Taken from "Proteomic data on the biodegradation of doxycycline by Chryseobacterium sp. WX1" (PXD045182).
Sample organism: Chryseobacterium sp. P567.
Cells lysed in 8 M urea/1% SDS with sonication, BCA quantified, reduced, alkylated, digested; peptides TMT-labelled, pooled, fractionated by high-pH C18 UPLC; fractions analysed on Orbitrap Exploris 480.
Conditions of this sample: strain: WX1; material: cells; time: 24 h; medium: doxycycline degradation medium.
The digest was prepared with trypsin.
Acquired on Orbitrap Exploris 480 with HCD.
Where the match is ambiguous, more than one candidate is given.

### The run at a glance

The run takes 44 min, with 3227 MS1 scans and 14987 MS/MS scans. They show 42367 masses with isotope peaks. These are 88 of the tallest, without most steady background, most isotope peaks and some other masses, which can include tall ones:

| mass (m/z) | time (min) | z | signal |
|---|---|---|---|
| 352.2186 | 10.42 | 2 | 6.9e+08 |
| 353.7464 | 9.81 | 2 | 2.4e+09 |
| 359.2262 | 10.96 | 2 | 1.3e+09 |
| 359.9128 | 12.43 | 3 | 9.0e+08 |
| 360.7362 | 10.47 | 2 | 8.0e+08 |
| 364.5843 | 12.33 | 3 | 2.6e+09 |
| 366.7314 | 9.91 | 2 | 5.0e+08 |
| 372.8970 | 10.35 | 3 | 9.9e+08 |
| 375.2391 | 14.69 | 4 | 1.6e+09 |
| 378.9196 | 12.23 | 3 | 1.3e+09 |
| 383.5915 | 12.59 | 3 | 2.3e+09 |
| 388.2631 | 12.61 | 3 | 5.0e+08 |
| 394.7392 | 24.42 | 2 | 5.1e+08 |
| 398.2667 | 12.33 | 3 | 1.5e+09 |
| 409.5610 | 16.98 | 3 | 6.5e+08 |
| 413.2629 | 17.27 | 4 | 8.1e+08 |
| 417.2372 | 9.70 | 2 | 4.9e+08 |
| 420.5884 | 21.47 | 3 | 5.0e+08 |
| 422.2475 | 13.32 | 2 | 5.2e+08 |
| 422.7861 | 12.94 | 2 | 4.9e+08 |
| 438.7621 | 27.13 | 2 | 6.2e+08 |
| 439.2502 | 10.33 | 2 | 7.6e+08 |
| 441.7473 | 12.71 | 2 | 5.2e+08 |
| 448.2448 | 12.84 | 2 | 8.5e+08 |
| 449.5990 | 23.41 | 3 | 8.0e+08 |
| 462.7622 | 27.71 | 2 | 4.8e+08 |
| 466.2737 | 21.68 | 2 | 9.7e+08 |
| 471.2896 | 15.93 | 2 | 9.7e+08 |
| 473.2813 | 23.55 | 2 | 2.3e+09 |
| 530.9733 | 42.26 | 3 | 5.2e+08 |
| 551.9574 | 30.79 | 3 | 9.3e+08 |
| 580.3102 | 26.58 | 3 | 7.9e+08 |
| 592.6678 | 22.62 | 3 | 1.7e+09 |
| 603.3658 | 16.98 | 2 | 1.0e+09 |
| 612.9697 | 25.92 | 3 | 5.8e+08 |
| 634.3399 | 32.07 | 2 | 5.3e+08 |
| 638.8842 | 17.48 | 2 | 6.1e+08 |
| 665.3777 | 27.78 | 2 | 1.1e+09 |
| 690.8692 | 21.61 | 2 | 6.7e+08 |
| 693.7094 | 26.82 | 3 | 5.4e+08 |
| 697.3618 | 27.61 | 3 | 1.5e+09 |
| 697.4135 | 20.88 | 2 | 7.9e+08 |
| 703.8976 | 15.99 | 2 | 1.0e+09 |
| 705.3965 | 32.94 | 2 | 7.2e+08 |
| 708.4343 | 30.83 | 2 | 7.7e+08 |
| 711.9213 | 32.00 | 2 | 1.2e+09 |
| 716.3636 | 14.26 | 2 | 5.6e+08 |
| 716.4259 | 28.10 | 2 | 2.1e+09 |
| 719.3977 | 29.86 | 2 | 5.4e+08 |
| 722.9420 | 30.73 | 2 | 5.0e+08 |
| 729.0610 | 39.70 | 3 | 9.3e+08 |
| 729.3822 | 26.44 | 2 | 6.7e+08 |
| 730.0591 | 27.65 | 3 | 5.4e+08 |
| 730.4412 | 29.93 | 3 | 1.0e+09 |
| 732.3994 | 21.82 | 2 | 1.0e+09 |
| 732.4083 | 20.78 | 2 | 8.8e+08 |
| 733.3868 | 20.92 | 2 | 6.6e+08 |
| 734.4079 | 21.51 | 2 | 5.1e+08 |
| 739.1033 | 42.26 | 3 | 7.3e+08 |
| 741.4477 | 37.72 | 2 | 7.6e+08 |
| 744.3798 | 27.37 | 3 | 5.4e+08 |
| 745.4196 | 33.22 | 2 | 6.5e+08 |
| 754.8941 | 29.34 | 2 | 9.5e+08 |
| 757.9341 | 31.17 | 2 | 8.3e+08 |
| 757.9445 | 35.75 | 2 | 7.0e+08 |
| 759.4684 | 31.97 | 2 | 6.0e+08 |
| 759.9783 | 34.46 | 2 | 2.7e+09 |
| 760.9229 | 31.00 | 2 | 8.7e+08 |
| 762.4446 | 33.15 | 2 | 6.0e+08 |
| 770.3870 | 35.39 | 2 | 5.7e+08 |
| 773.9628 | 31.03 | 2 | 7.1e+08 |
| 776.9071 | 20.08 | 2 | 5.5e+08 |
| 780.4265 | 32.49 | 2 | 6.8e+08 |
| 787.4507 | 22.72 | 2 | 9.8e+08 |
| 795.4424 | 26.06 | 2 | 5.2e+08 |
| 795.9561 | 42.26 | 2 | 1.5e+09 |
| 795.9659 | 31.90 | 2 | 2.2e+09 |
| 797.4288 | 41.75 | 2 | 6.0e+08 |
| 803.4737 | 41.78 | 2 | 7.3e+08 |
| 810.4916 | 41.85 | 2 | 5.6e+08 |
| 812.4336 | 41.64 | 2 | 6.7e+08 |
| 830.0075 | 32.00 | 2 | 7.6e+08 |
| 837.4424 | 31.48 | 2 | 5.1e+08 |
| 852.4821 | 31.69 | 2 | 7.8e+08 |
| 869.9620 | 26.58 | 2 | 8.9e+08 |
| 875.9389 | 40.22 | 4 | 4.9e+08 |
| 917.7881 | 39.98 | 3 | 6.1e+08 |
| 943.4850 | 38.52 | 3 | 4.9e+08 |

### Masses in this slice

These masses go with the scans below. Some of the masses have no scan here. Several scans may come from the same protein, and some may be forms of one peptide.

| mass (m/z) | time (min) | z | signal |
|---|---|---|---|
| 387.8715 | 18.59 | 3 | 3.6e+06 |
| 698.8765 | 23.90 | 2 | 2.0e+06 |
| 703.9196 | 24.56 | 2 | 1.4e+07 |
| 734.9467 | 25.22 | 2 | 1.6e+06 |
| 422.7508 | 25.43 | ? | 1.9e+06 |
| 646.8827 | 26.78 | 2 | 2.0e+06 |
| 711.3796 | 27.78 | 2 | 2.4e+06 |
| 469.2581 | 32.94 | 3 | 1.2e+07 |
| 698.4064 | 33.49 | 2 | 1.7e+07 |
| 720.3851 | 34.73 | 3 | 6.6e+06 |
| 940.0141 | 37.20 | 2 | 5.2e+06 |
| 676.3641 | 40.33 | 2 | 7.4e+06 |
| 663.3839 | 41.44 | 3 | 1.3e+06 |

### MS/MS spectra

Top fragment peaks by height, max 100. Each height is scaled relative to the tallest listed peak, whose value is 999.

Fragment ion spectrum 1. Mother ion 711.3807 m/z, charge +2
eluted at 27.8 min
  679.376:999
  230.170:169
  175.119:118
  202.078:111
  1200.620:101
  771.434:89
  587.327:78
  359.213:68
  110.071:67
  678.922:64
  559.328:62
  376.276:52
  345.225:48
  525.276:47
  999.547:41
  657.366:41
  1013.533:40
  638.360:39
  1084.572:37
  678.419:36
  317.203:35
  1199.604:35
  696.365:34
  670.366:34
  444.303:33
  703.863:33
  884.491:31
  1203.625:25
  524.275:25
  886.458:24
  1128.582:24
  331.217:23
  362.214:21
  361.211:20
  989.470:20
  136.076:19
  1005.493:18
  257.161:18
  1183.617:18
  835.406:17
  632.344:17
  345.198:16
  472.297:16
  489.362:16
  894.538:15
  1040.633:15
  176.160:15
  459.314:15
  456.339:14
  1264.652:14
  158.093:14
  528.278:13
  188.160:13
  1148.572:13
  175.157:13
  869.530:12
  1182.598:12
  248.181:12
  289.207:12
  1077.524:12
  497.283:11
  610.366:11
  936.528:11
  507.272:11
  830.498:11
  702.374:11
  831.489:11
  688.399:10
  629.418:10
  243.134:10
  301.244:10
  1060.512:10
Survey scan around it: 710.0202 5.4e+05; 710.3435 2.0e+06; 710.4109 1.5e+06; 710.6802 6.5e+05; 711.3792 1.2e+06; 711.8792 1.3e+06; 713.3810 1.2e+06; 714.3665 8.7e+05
Peak assignments:
y1-NH3 158.093
y1 175.119
tag ion 230.170
y2-NH3 257.161
a1 331.217
y3 345.225
b1 359.213
a2 444.303
b2 472.297
a3 559.328
b3 587.327
b4-CH4SO 670.366
precursor-CH4SO^2+ 679.376
y6 688.399
precursor-H2O^2+ 702.374
y7-CH4SO 771.434
b5 835.406
b6-CH4SO 884.491
y8-CH4SO 886.458
y9-CH4SO 999.547
b7-CH4SO 1013.533
b8-CH4SO 1084.572
b8 1148.572
Candidates:
* (tmt)-EIDM(ox)TLEAVR 99%

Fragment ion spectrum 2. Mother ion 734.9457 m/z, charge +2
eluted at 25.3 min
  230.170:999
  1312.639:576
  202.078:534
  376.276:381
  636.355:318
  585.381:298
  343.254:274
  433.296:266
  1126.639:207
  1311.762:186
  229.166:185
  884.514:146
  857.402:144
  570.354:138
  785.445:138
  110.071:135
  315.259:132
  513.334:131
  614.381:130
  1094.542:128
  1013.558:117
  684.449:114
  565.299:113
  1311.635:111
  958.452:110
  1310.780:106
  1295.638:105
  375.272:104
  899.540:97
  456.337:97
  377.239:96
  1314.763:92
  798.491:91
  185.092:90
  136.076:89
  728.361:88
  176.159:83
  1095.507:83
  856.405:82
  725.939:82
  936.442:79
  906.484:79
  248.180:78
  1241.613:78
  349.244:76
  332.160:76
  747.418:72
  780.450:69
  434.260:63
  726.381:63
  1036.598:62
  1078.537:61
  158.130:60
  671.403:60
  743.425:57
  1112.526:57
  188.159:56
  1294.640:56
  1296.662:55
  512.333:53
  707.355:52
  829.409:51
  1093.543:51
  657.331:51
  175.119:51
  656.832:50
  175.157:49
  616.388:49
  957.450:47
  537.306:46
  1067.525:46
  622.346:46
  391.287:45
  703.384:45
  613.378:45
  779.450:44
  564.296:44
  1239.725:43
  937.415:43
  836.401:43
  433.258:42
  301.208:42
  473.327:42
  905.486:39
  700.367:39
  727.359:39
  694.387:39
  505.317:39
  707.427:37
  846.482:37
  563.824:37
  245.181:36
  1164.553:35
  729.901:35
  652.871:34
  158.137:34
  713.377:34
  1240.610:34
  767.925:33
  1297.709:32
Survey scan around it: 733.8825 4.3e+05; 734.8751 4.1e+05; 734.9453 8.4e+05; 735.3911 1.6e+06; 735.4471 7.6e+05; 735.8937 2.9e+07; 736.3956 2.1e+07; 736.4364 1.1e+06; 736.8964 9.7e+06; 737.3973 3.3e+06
Peak assignments:
imm(H) 110.071
tag ion 230.170
a1 315.259
b1 343.254
y1 376.276
y2 433.296
b2 456.337
y8^2+ 563.824
y3 570.354
b3 585.381
y4 671.403
b4 684.449
precursor-H2O^2+ 725.939
y5 785.445
b5 798.491
y6 884.514
b6 899.540
y7 1013.558
b7 1036.598
y8 1126.639
Candidates:
* (tmt)-ILEVNTHGK(tmt) 99%
Probably mixed in: (tmt)-FGMYETHK(tmt) (2+, m/z 735.89): b2 434.260, y2 513.334, b3 565.299, y3 614.381, b4 728.361, y4 743.425, b5 857.402, y5 906.484, b6 958.452, y7 1094.542, b7 1095.507

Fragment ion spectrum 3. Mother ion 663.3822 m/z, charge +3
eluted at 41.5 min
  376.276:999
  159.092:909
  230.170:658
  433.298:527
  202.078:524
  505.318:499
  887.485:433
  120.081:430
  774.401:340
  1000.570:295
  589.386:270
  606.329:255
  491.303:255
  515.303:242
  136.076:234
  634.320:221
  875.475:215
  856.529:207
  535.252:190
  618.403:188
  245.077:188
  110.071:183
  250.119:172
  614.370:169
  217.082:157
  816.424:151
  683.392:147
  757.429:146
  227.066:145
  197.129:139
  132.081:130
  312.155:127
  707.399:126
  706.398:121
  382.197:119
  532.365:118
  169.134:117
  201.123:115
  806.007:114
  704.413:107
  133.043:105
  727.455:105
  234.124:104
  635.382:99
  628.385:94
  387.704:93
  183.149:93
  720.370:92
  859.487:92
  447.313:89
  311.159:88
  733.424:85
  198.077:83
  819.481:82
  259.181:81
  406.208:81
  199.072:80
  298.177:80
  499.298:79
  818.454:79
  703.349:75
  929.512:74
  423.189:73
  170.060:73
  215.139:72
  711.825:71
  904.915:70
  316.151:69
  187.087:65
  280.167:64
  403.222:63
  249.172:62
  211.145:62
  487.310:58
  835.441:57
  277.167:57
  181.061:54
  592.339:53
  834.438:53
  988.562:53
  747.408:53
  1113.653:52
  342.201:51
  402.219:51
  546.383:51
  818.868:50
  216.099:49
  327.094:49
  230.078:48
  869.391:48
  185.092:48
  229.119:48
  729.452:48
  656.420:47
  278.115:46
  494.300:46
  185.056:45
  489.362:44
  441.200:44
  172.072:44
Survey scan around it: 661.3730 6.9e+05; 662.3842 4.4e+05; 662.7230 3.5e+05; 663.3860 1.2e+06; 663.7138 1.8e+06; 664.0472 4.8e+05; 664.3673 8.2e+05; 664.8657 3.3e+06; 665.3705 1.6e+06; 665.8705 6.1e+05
Peak assignments:
imm(C(cam)) 133.043
tag ion 230.170
y1 376.276
y2 433.298
a3 487.310
b3 515.303
y3 532.365
y4 589.386
b4 614.370
y5 704.413
b5 774.401
y6 818.454
a6 859.487
y7 875.475
b6 887.485
y8 988.562
b7 1000.570
b8 1113.653
Candidates:
* (tmt)-LGDVC(cam)LLIGNN(deam)GVGK(tmt) 98%

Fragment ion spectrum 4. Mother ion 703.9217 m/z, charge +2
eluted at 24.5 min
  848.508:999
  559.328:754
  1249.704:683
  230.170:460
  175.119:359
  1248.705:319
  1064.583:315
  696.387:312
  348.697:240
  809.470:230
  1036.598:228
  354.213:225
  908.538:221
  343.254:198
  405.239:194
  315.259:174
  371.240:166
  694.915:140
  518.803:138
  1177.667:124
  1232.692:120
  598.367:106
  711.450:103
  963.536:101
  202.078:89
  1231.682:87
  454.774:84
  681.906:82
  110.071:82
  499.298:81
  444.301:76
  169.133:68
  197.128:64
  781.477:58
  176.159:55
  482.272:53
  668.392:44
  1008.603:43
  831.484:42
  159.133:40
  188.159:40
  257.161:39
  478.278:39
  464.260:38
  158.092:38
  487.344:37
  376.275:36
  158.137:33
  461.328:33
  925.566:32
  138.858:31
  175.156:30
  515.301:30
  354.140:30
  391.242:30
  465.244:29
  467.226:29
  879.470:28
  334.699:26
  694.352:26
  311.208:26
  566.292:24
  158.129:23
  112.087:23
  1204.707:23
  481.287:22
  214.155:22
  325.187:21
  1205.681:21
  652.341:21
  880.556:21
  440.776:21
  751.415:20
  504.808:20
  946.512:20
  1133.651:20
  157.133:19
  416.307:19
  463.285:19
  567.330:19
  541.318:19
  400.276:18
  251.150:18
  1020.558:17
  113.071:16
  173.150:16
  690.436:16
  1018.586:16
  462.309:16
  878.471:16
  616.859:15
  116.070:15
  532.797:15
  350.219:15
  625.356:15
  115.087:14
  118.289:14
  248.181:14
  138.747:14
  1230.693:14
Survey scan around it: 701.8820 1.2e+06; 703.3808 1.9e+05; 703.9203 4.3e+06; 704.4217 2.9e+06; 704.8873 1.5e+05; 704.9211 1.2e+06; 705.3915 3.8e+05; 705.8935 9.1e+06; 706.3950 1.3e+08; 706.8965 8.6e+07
Peak assignments:
imm(H) 110.071
imm(R-NH3) 112.087
y1-NH3 158.092
PV-CO internal 169.133
y1 175.119
PV internal 197.128
tag ion 230.170
HL internal 251.150
y2-NH3 257.161
a1 315.259
VQP internal 325.187
b1 343.254
HLV internal 350.219
TDH internal 354.140
y3-NH3 354.213
y3 371.240
b5^2+ 405.239
a2 416.307
b2 444.301
b6^2+ 454.774
DHLV internal 465.244
TDHL internal 467.226
HLVQ internal 478.278
y4-H2O 481.287
y8^2+ 482.272
y4 499.298
b7^2+ 518.803
y9^2+ 532.797
b3-H2O 541.318
b3 559.328
b8^2+ 567.330
y5 598.367
b9^2+ 616.859
a4 668.392
precursor-H2O^2+ 694.915
b4 696.387
y6 711.450
a5 781.477
b5 809.470
y7-NH3 831.484
y7 848.508
b6 908.538
y8-NH3 946.512
y8 963.536
a7 1008.603
b7-H2O 1018.586
b7 1036.598
y9 1064.583
b8 1133.651
Candidates:
* (tmt)-LTDHLVQPVR 99%

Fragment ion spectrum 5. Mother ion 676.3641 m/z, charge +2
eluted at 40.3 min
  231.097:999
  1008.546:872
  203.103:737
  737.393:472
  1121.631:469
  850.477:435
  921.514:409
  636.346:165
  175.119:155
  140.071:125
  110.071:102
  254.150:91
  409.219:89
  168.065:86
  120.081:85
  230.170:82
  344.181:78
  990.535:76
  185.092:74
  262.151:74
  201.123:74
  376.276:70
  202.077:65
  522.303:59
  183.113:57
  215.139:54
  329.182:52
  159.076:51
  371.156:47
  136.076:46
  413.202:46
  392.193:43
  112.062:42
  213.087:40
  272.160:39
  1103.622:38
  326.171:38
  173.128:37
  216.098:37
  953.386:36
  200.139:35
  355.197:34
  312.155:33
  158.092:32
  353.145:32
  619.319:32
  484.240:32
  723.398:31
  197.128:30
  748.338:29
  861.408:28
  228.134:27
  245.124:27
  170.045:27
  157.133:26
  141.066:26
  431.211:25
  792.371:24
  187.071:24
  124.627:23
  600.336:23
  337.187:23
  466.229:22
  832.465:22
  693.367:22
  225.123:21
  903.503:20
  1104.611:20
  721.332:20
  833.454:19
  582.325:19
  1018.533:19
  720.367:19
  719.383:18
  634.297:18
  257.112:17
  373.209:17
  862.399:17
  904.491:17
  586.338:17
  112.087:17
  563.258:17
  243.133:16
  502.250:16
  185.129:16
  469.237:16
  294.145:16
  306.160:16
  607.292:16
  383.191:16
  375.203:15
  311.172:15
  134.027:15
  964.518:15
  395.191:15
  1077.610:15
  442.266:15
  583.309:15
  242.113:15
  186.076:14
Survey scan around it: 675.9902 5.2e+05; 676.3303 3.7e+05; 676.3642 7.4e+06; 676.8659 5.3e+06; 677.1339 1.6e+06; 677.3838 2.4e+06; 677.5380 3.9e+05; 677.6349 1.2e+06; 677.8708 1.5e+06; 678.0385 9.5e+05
Peak assignments:
imm(R-NH3) 112.087
imm(F) 120.081
SA-H2O internal 141.066
AL-CO internal 157.133
y1-NH3 158.092
SA internal 159.076
LS-CO internal 173.128
y1 175.119
LS-H2O internal 183.113
AL internal 185.129
LT-H2O internal 197.128
NL-CO internal 200.139
LS internal 201.123
a2 203.103
b2-H2O 213.087
LT internal 215.139
TN internal 216.098
EL-H2O internal 225.123
NL internal 228.134
b2 231.097
EL internal 243.133
y2-NH3 245.124
LSA-H2O internal 254.150
y2 262.151
LSA internal 272.160
LTN-H2O internal 311.172
b3-H2O 326.171
LTN internal 329.182
b3 344.181
SALT internal 373.209
NLF internal 375.203
y3-NH3 392.193
y3 409.219
b4-H2O 413.202
b4 431.211
LTNL internal 442.266
b5-H2O 484.240
b5 502.250
y4 522.303
y5-NH3 619.319
y5 636.346
y6-H2O 719.383
y6-NH3 720.367
y6 737.393
y7-H2O 832.465
y7-NH3 833.454
y7 850.477
y8-H2O 903.503
y8-NH3 904.491
y8 921.514
y9-H2O 990.535
y9 1008.546
y10-H2O 1103.622
y10-NH3 1104.611
y10 1121.631
Candidates:
* TELSALTNLFSR 99%

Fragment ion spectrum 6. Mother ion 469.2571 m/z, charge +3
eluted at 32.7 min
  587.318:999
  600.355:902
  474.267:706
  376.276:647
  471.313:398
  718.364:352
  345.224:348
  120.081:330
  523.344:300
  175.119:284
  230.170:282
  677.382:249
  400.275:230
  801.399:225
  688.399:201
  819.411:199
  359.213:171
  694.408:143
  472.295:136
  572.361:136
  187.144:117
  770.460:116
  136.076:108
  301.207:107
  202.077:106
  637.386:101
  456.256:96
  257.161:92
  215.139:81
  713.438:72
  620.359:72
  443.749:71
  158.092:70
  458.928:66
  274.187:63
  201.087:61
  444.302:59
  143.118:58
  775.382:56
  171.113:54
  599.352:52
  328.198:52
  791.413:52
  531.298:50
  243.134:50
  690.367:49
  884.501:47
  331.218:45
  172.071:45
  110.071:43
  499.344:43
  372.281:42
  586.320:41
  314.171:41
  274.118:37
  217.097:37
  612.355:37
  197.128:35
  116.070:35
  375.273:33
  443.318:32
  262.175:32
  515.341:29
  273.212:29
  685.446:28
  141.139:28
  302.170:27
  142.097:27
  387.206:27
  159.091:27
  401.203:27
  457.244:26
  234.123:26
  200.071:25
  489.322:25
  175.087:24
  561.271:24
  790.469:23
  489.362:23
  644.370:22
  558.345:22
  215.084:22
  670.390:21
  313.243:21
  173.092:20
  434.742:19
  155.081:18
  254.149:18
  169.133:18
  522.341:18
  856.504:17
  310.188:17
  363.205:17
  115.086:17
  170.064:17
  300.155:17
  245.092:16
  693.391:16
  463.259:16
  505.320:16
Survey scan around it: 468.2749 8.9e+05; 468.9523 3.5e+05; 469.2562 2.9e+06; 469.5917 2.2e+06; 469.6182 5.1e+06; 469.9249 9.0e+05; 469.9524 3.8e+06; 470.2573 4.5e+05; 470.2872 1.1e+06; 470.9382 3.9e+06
Compared with scan 1, this peptide measures about 16.00 Da lighter. Shared peaks include scan 1's b1, b2, b3, y1, y3 and y6. Shifted by that mass: scan 1's b5 to 819.411.
Peak assignments:
y1-NH3 158.092
y1 175.119
tag ion 230.170
y2-NH3 257.161
y2 274.187
EAV internal 300.155
LEA internal 314.171
y3-NH3 328.198
a1 331.218
y3 345.224
b1 359.213
a2 444.302
y4-H2O 456.256
y4-NH3 457.244
b2 472.295
y4 474.267
b3 587.318
y6-H2O 670.390
y6 688.399
a4 690.367
b4 718.364
a5 791.413
b5-H2O 801.399
b5 819.411
Candidates:
* (tmt)-EIDMTLEAVR 99%

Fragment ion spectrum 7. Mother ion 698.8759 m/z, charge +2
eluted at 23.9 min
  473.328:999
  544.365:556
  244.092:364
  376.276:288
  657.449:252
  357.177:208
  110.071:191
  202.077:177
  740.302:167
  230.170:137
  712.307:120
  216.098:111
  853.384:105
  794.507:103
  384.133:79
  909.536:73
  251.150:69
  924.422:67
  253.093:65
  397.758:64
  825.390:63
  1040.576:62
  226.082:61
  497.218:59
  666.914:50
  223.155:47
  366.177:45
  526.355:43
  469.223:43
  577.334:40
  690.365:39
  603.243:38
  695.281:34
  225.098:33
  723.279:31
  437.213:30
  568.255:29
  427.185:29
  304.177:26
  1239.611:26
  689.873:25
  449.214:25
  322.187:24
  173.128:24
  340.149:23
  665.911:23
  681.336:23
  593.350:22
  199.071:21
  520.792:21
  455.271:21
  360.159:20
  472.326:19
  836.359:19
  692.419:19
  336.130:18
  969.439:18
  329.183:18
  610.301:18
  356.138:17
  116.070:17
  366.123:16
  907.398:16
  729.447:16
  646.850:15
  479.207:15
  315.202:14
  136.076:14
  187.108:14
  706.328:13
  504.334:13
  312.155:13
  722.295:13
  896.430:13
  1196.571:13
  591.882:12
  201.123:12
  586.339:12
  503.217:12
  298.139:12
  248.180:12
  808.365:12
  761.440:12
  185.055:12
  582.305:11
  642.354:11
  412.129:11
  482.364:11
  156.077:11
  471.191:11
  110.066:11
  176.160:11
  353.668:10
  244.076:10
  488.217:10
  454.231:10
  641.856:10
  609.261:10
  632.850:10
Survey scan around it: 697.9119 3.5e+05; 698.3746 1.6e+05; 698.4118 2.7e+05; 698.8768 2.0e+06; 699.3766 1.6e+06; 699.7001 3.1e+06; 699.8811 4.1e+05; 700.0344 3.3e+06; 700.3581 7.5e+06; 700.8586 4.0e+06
Peak assignments:
imm(H) 110.071
a2 216.098
HL-CO internal 223.155
DH-CO internal 225.098
b2-H2O 226.082
tag ion 230.170
b2 244.092
HL internal 251.150
DH internal 253.093
HLA internal 322.187
a3 329.183
b3-NH3 340.149
b3 357.177
IMD internal 360.159
DHL internal 366.177
y1 376.276
MDH internal 384.133
y5^2+ 397.758
DHLA internal 437.213
y6^2+ 455.271
b4-NH3 471.191
y2 473.328
b4 488.217
IMDH internal 497.218
y7^2+ 520.792
y3-H2O 526.355
y3 544.365
y8^2+ 577.334
b5 603.243
y9-H2O^2+ 632.850
y9^2+ 641.856
y9^2+ iso1 642.354
y4 657.449
precursor-H2O^2+ 689.873
precursor-NH3^2+ 690.365
a6 712.307
b6-H2O 722.295
b6-NH3 723.279
b6 740.302
y5 794.507
a7 825.390
b7-NH3 836.359
b7 853.384
a8 896.430
b8-NH3 907.398
y6 909.536
b8 924.422
y7 1040.576
Candidates:
* NEIMDHLAPK(tmt) 99%

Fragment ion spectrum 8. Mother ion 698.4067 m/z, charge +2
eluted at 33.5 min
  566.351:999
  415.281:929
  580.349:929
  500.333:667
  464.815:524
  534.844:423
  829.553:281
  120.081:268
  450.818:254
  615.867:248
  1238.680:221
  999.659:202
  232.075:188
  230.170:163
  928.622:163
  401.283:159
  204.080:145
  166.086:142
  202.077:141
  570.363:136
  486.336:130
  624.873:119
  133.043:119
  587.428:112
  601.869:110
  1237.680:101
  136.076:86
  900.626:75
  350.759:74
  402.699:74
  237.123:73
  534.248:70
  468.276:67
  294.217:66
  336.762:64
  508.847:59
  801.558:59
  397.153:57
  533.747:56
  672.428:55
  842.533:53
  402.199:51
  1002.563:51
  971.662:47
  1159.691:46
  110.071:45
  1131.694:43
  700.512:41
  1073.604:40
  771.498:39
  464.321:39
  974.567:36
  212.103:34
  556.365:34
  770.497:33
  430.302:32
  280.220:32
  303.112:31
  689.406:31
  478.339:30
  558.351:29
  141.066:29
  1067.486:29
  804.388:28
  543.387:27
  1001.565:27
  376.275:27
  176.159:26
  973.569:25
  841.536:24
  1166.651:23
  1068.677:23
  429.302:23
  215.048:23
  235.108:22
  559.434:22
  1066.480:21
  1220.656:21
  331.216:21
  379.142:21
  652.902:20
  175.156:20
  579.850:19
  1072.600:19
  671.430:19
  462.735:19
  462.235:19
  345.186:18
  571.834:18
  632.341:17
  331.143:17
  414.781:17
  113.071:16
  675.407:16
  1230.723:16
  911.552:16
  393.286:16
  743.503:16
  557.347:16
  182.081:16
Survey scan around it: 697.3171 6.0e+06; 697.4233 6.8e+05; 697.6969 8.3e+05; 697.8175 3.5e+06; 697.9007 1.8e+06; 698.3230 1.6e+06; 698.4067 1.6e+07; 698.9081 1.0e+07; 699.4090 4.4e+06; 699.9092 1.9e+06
Peak assignments:
imm(F) 120.081
imm(C(cam)) 133.043
y1 166.086
tag ion 230.170
y2 237.123
AC(cam)A internal 303.112
VAC(cam) internal 331.143
y3-H2O 379.142
y3 397.153
b4^2+ 464.815
b5^2+ 500.333
a1 559.434
b6-NH3^2+ 571.834
b6^2+ 580.349
b1 587.428
b7^2+ 615.867
precursor-H2O^2+ 689.406
b2 700.512
a3 801.558
b3 829.553
a4 900.626
b4 928.622
a5 971.662
b5 999.659
a6 1131.694
b6 1159.691
b7 1230.723
Candidates:
* (tmt)-K(tmt)LEVAC(cam)AF 99%

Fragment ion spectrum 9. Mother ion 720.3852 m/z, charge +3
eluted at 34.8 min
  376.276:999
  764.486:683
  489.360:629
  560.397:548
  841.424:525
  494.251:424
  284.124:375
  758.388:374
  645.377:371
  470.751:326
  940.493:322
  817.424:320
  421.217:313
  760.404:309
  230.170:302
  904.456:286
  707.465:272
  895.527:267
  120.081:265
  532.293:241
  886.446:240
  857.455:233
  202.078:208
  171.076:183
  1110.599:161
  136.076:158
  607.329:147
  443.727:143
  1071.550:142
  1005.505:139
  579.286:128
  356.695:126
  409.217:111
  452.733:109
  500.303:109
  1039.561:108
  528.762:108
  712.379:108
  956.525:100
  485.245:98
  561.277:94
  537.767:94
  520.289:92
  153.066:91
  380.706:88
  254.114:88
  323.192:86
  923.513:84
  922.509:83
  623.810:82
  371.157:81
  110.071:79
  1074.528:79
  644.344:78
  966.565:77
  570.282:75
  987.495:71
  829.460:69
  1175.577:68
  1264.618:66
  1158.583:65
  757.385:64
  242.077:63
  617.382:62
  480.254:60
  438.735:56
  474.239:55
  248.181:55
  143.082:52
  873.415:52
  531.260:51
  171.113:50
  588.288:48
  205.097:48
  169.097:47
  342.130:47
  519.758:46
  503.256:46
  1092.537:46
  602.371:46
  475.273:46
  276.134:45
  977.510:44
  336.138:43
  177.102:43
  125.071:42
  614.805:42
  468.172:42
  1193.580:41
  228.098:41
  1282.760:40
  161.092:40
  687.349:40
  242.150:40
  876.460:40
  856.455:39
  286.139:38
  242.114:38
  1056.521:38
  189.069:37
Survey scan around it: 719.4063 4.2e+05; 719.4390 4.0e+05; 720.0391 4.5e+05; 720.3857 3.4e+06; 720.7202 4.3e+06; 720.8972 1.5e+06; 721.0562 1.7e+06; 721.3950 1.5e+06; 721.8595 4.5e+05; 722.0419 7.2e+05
Peak assignments:
imm(F) 120.081
GI internal 171.113
GF-CO internal 177.102
MG internal 189.069
GF internal 205.097
tag ion 230.170
GFA internal 276.134
GID internal 286.139
MGF internal 336.138
y1 376.276
b3 475.273
y2 489.360
b4 532.293
y3 560.397
a5 617.382
b5 645.377
y4 707.465
b6 760.404
y5 764.486
b7 817.424
a8 876.460
y6 895.527
b8 904.456
y7 966.565
a9 977.510
b9-H2O 987.495
b9 1005.505
b10-H2O 1074.528
b10 1092.537
b11-H2O 1175.577
b11 1193.580
b12 1264.618
Candidates:
* (tmt)-GTSGIDGSTSTAMGFAIK(tmt) 99%

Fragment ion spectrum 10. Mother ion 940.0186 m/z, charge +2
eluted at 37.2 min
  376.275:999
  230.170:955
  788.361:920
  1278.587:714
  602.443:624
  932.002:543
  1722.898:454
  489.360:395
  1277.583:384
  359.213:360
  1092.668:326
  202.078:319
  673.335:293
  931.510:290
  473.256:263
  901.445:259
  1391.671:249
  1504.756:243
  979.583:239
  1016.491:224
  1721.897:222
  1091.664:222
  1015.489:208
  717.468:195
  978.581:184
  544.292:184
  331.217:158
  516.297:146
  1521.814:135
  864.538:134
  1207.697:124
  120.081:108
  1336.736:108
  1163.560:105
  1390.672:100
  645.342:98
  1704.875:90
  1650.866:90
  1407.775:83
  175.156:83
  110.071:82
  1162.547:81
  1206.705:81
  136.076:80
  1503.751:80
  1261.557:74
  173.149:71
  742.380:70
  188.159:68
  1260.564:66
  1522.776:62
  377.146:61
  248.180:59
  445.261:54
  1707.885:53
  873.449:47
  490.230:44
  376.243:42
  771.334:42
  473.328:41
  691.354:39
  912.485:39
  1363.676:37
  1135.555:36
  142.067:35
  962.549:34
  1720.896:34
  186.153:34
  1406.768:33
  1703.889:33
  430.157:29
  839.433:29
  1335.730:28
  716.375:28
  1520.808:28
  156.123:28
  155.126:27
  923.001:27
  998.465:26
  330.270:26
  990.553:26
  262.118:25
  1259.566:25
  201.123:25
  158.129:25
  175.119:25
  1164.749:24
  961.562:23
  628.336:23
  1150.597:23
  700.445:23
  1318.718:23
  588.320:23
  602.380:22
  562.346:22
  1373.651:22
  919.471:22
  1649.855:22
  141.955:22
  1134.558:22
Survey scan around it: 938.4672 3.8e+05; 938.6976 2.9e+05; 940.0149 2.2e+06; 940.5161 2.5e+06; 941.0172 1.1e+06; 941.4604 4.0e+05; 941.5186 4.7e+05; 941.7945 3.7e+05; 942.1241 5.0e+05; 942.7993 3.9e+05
Peak assignments:
imm(F) 120.081
tag ion 230.170
NF internal 262.118
a1 331.217
b1 359.213
y1 376.275
NFD internal 377.146
NAED internal 430.157
a2 445.261
b2 473.256
y2 489.360
DINF internal 490.230
a3 516.297
b3 544.292
y3 602.443
a4 645.342
b4 673.335
y4-NH3 700.445
y4 717.468
b5-NH3 771.334
b5 788.361
y5 864.538
a6 873.449
b6 901.445
y6-NH3 961.562
y6 978.581
b7-NH3 998.465
b7 1015.489
b7 iso1 1016.491
y7 1091.664
a8 1134.558
b8 1162.547
b8 iso1 1163.560
b9-H2O 1259.566
b9-NH3 1260.564
b9-NH3 iso1 1261.557
b9 1277.583
y9-NH3 1318.718
y9 1335.730
b10-NH3 1373.651
b10 1390.672
y10 1406.768
b11 1503.751
y11 1520.808
Candidates:
* (tmt)-ENAEDINFDIIK(tmt) 99%

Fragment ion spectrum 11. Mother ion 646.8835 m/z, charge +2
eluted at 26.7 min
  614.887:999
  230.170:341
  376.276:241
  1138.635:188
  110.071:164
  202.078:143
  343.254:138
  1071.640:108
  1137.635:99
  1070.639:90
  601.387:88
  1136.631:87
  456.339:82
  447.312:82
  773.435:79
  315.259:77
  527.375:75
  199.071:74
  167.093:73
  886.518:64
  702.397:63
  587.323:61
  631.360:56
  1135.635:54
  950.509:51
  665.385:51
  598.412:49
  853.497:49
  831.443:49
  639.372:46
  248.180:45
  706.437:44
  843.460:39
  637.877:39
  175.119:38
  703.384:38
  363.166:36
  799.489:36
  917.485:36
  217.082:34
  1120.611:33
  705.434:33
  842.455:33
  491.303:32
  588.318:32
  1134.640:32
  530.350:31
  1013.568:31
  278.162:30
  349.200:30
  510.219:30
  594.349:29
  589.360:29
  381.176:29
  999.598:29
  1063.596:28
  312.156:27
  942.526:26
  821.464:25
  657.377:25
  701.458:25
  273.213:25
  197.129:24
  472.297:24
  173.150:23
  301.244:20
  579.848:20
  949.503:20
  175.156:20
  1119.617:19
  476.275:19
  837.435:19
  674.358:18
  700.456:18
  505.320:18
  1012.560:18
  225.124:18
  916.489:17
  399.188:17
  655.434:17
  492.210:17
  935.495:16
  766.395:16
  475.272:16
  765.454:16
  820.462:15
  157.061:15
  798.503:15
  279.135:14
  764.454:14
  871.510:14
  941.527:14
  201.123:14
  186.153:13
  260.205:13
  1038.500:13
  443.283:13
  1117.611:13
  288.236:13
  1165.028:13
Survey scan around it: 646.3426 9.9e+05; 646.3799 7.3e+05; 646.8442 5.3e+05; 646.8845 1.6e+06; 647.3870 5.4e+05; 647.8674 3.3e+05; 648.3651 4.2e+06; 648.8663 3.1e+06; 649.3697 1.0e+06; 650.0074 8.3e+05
Peak assignments:
tag ion 230.170
a1 315.259
b1 343.254
y1 376.276
b2 456.339
y2 491.303
b3 527.375
b4 598.412
precursor-CH4SO^2+ 614.887
y4-CH4SO 631.360
precursor-H2O^2+ 637.877
b5 655.434
y5-CH4SO 702.397
y5 766.395
y6-CH4SO 773.435
y6 837.435
b7-CH4SO 853.497
y7-CH4SO 886.518
y7 950.509
Candidates:
* (tmt)-LLAAGM(ox)DK(tmt) 99%

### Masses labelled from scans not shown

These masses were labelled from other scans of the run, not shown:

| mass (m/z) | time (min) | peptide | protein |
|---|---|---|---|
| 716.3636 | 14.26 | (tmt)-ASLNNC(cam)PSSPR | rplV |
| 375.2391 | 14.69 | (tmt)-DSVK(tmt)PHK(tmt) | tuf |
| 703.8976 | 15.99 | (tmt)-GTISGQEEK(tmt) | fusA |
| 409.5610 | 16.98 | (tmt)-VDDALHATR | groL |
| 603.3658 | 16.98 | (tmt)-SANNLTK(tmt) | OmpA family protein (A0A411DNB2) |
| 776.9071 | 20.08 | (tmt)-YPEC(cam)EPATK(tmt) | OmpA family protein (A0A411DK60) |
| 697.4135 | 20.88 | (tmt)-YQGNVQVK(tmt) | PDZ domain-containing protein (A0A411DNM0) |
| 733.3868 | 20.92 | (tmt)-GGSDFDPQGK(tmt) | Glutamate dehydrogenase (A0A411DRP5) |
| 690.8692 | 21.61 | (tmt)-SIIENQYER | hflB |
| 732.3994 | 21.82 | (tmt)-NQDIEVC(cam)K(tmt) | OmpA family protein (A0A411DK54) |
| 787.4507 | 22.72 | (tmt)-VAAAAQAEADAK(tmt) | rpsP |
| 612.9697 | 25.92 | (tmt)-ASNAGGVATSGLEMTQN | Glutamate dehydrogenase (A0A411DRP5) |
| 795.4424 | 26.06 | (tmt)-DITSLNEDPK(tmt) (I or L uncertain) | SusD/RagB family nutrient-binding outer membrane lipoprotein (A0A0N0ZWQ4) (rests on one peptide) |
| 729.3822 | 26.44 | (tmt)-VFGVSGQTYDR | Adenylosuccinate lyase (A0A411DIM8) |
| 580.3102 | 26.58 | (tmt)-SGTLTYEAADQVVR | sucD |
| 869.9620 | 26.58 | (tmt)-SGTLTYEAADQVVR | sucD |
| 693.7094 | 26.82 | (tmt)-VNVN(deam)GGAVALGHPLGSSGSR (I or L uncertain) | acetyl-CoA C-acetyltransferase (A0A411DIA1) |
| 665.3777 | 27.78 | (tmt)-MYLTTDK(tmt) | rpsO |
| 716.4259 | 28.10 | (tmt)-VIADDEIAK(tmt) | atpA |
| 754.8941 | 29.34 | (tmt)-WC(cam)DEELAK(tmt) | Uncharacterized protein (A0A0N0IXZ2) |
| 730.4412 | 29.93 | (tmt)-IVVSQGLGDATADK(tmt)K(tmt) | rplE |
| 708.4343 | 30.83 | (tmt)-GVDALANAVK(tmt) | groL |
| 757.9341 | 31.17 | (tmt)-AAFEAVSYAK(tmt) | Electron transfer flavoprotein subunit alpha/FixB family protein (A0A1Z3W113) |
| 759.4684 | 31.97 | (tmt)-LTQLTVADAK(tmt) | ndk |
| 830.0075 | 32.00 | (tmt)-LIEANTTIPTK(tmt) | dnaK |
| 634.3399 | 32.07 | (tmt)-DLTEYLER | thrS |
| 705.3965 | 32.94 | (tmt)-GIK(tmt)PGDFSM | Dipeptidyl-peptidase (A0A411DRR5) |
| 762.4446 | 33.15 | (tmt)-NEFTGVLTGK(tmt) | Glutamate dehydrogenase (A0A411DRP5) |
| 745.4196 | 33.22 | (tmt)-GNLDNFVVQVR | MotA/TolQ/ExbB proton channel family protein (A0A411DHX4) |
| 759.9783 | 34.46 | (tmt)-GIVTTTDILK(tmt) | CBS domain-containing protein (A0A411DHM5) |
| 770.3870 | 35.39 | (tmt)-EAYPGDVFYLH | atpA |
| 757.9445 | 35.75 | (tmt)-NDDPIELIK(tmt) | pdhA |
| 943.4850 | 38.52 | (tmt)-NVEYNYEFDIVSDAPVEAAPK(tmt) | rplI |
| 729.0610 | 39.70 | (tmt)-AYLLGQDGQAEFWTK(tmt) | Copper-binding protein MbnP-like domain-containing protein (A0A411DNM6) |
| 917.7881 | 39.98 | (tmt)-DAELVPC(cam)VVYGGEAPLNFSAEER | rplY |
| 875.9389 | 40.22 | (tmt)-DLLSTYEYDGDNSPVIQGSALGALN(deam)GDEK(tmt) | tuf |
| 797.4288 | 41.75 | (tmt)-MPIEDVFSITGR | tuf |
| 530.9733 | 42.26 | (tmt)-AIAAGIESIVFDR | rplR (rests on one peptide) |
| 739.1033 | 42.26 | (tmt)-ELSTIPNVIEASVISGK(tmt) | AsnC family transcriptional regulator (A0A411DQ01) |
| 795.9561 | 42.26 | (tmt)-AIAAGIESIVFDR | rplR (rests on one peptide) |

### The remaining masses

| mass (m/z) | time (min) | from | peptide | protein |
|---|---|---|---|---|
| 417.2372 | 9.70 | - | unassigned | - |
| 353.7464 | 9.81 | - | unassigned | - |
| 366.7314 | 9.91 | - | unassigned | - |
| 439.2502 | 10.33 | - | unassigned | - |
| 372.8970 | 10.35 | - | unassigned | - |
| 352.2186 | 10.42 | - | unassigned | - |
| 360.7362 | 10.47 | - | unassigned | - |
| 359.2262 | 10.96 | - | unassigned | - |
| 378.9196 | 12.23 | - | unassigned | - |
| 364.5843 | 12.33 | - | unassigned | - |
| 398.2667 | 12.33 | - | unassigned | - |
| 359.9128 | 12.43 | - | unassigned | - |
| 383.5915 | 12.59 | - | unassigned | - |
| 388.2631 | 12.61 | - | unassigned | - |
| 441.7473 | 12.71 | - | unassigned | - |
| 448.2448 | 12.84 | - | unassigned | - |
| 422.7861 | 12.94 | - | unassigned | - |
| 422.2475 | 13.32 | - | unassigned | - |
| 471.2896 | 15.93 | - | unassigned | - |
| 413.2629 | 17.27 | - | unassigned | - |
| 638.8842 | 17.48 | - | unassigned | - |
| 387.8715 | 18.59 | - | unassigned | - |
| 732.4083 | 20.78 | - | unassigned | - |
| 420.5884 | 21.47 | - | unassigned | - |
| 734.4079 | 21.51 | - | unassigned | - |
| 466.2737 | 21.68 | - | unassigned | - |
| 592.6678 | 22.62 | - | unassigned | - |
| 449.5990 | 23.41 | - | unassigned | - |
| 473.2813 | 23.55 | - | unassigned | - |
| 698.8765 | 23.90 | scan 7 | NEIMDHLAPK(tmt) | hemL |
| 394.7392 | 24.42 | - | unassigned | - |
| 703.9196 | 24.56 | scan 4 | (tmt)-LTDHLVQPVR | SDR family NAD(P)-dependent oxidoreductase (A0A411DKQ0) |
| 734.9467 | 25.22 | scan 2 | (tmt)-ILEVNTHGK(tmt) | menD |
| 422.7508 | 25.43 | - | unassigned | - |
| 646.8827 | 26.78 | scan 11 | (tmt)-LLAAGM(ox)DK(tmt) | SDR family NAD(P)-dependent oxidoreductase (A0A411DKQ0) |
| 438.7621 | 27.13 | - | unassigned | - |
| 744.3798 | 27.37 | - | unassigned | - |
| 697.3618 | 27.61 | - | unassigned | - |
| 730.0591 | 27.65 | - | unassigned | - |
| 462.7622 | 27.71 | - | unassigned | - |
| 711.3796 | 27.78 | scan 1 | (tmt)-EIDM(ox)TLEAVR | hemL |
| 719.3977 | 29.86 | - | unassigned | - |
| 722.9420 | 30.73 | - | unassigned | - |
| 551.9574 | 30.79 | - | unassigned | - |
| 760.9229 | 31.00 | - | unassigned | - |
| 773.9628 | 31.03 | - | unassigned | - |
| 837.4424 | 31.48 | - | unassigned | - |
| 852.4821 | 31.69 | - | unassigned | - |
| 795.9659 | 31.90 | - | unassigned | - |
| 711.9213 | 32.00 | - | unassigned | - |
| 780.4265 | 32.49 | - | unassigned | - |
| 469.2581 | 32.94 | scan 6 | (tmt)-EIDMTLEAVR | hemL |
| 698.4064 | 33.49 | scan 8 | (tmt)-K(tmt)LEVAC(cam)AF | SDR family NAD(P)-dependent oxidoreductase (A0A411DKQ0) |
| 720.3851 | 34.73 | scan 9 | (tmt)-GTSGIDGSTSTAMGFAIK(tmt) | menD |
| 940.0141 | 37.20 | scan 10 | (tmt)-ENAEDINFDIIK(tmt) | menD |
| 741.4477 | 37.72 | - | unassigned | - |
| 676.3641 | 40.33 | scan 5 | TELSALTNLFSR | SDR family NAD(P)-dependent oxidoreductase (A0A411DKQ0) |
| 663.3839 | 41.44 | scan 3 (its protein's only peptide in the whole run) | (tmt)-LGDVC(cam)LLIGNN(deam)GVGK(tmt) | ABC transporter ATP-binding protein (A0A411DTH8) (rests on one peptide) |
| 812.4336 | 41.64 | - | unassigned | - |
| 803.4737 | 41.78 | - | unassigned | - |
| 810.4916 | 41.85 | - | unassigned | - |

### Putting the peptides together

- Scans 1, 6 and 7: 2 peptides of Glutamate-1-semialdehyde 2,1-aminomutase (hemL, A0AAD1DVB4, Chryseobacterium indologenes). These scans cover residues 282-291 and 413-422 of its 429 residues.
- Scans 2, 9 and 10: 3 peptides of 2-succinyl-5-enolpyruvyl-6-hydroxy-3-cyclohexene-1-carboxylate synthase (menD, A0A411DP98, Chryseobacterium indologenes). These scans cover residues 141-152, 412-429 and 534-542 of its 556 residues.
- Scans 4, 5, 8 and 11: 4 peptides of SDR family NAD(P)-dependent oxidoreductase (EU348_06880, A0A411DKQ0, Chryseobacterium indologenes). These scans cover residues 547-554, 974-985, 1369-1376 and 1424-1433 of its 2341 residues.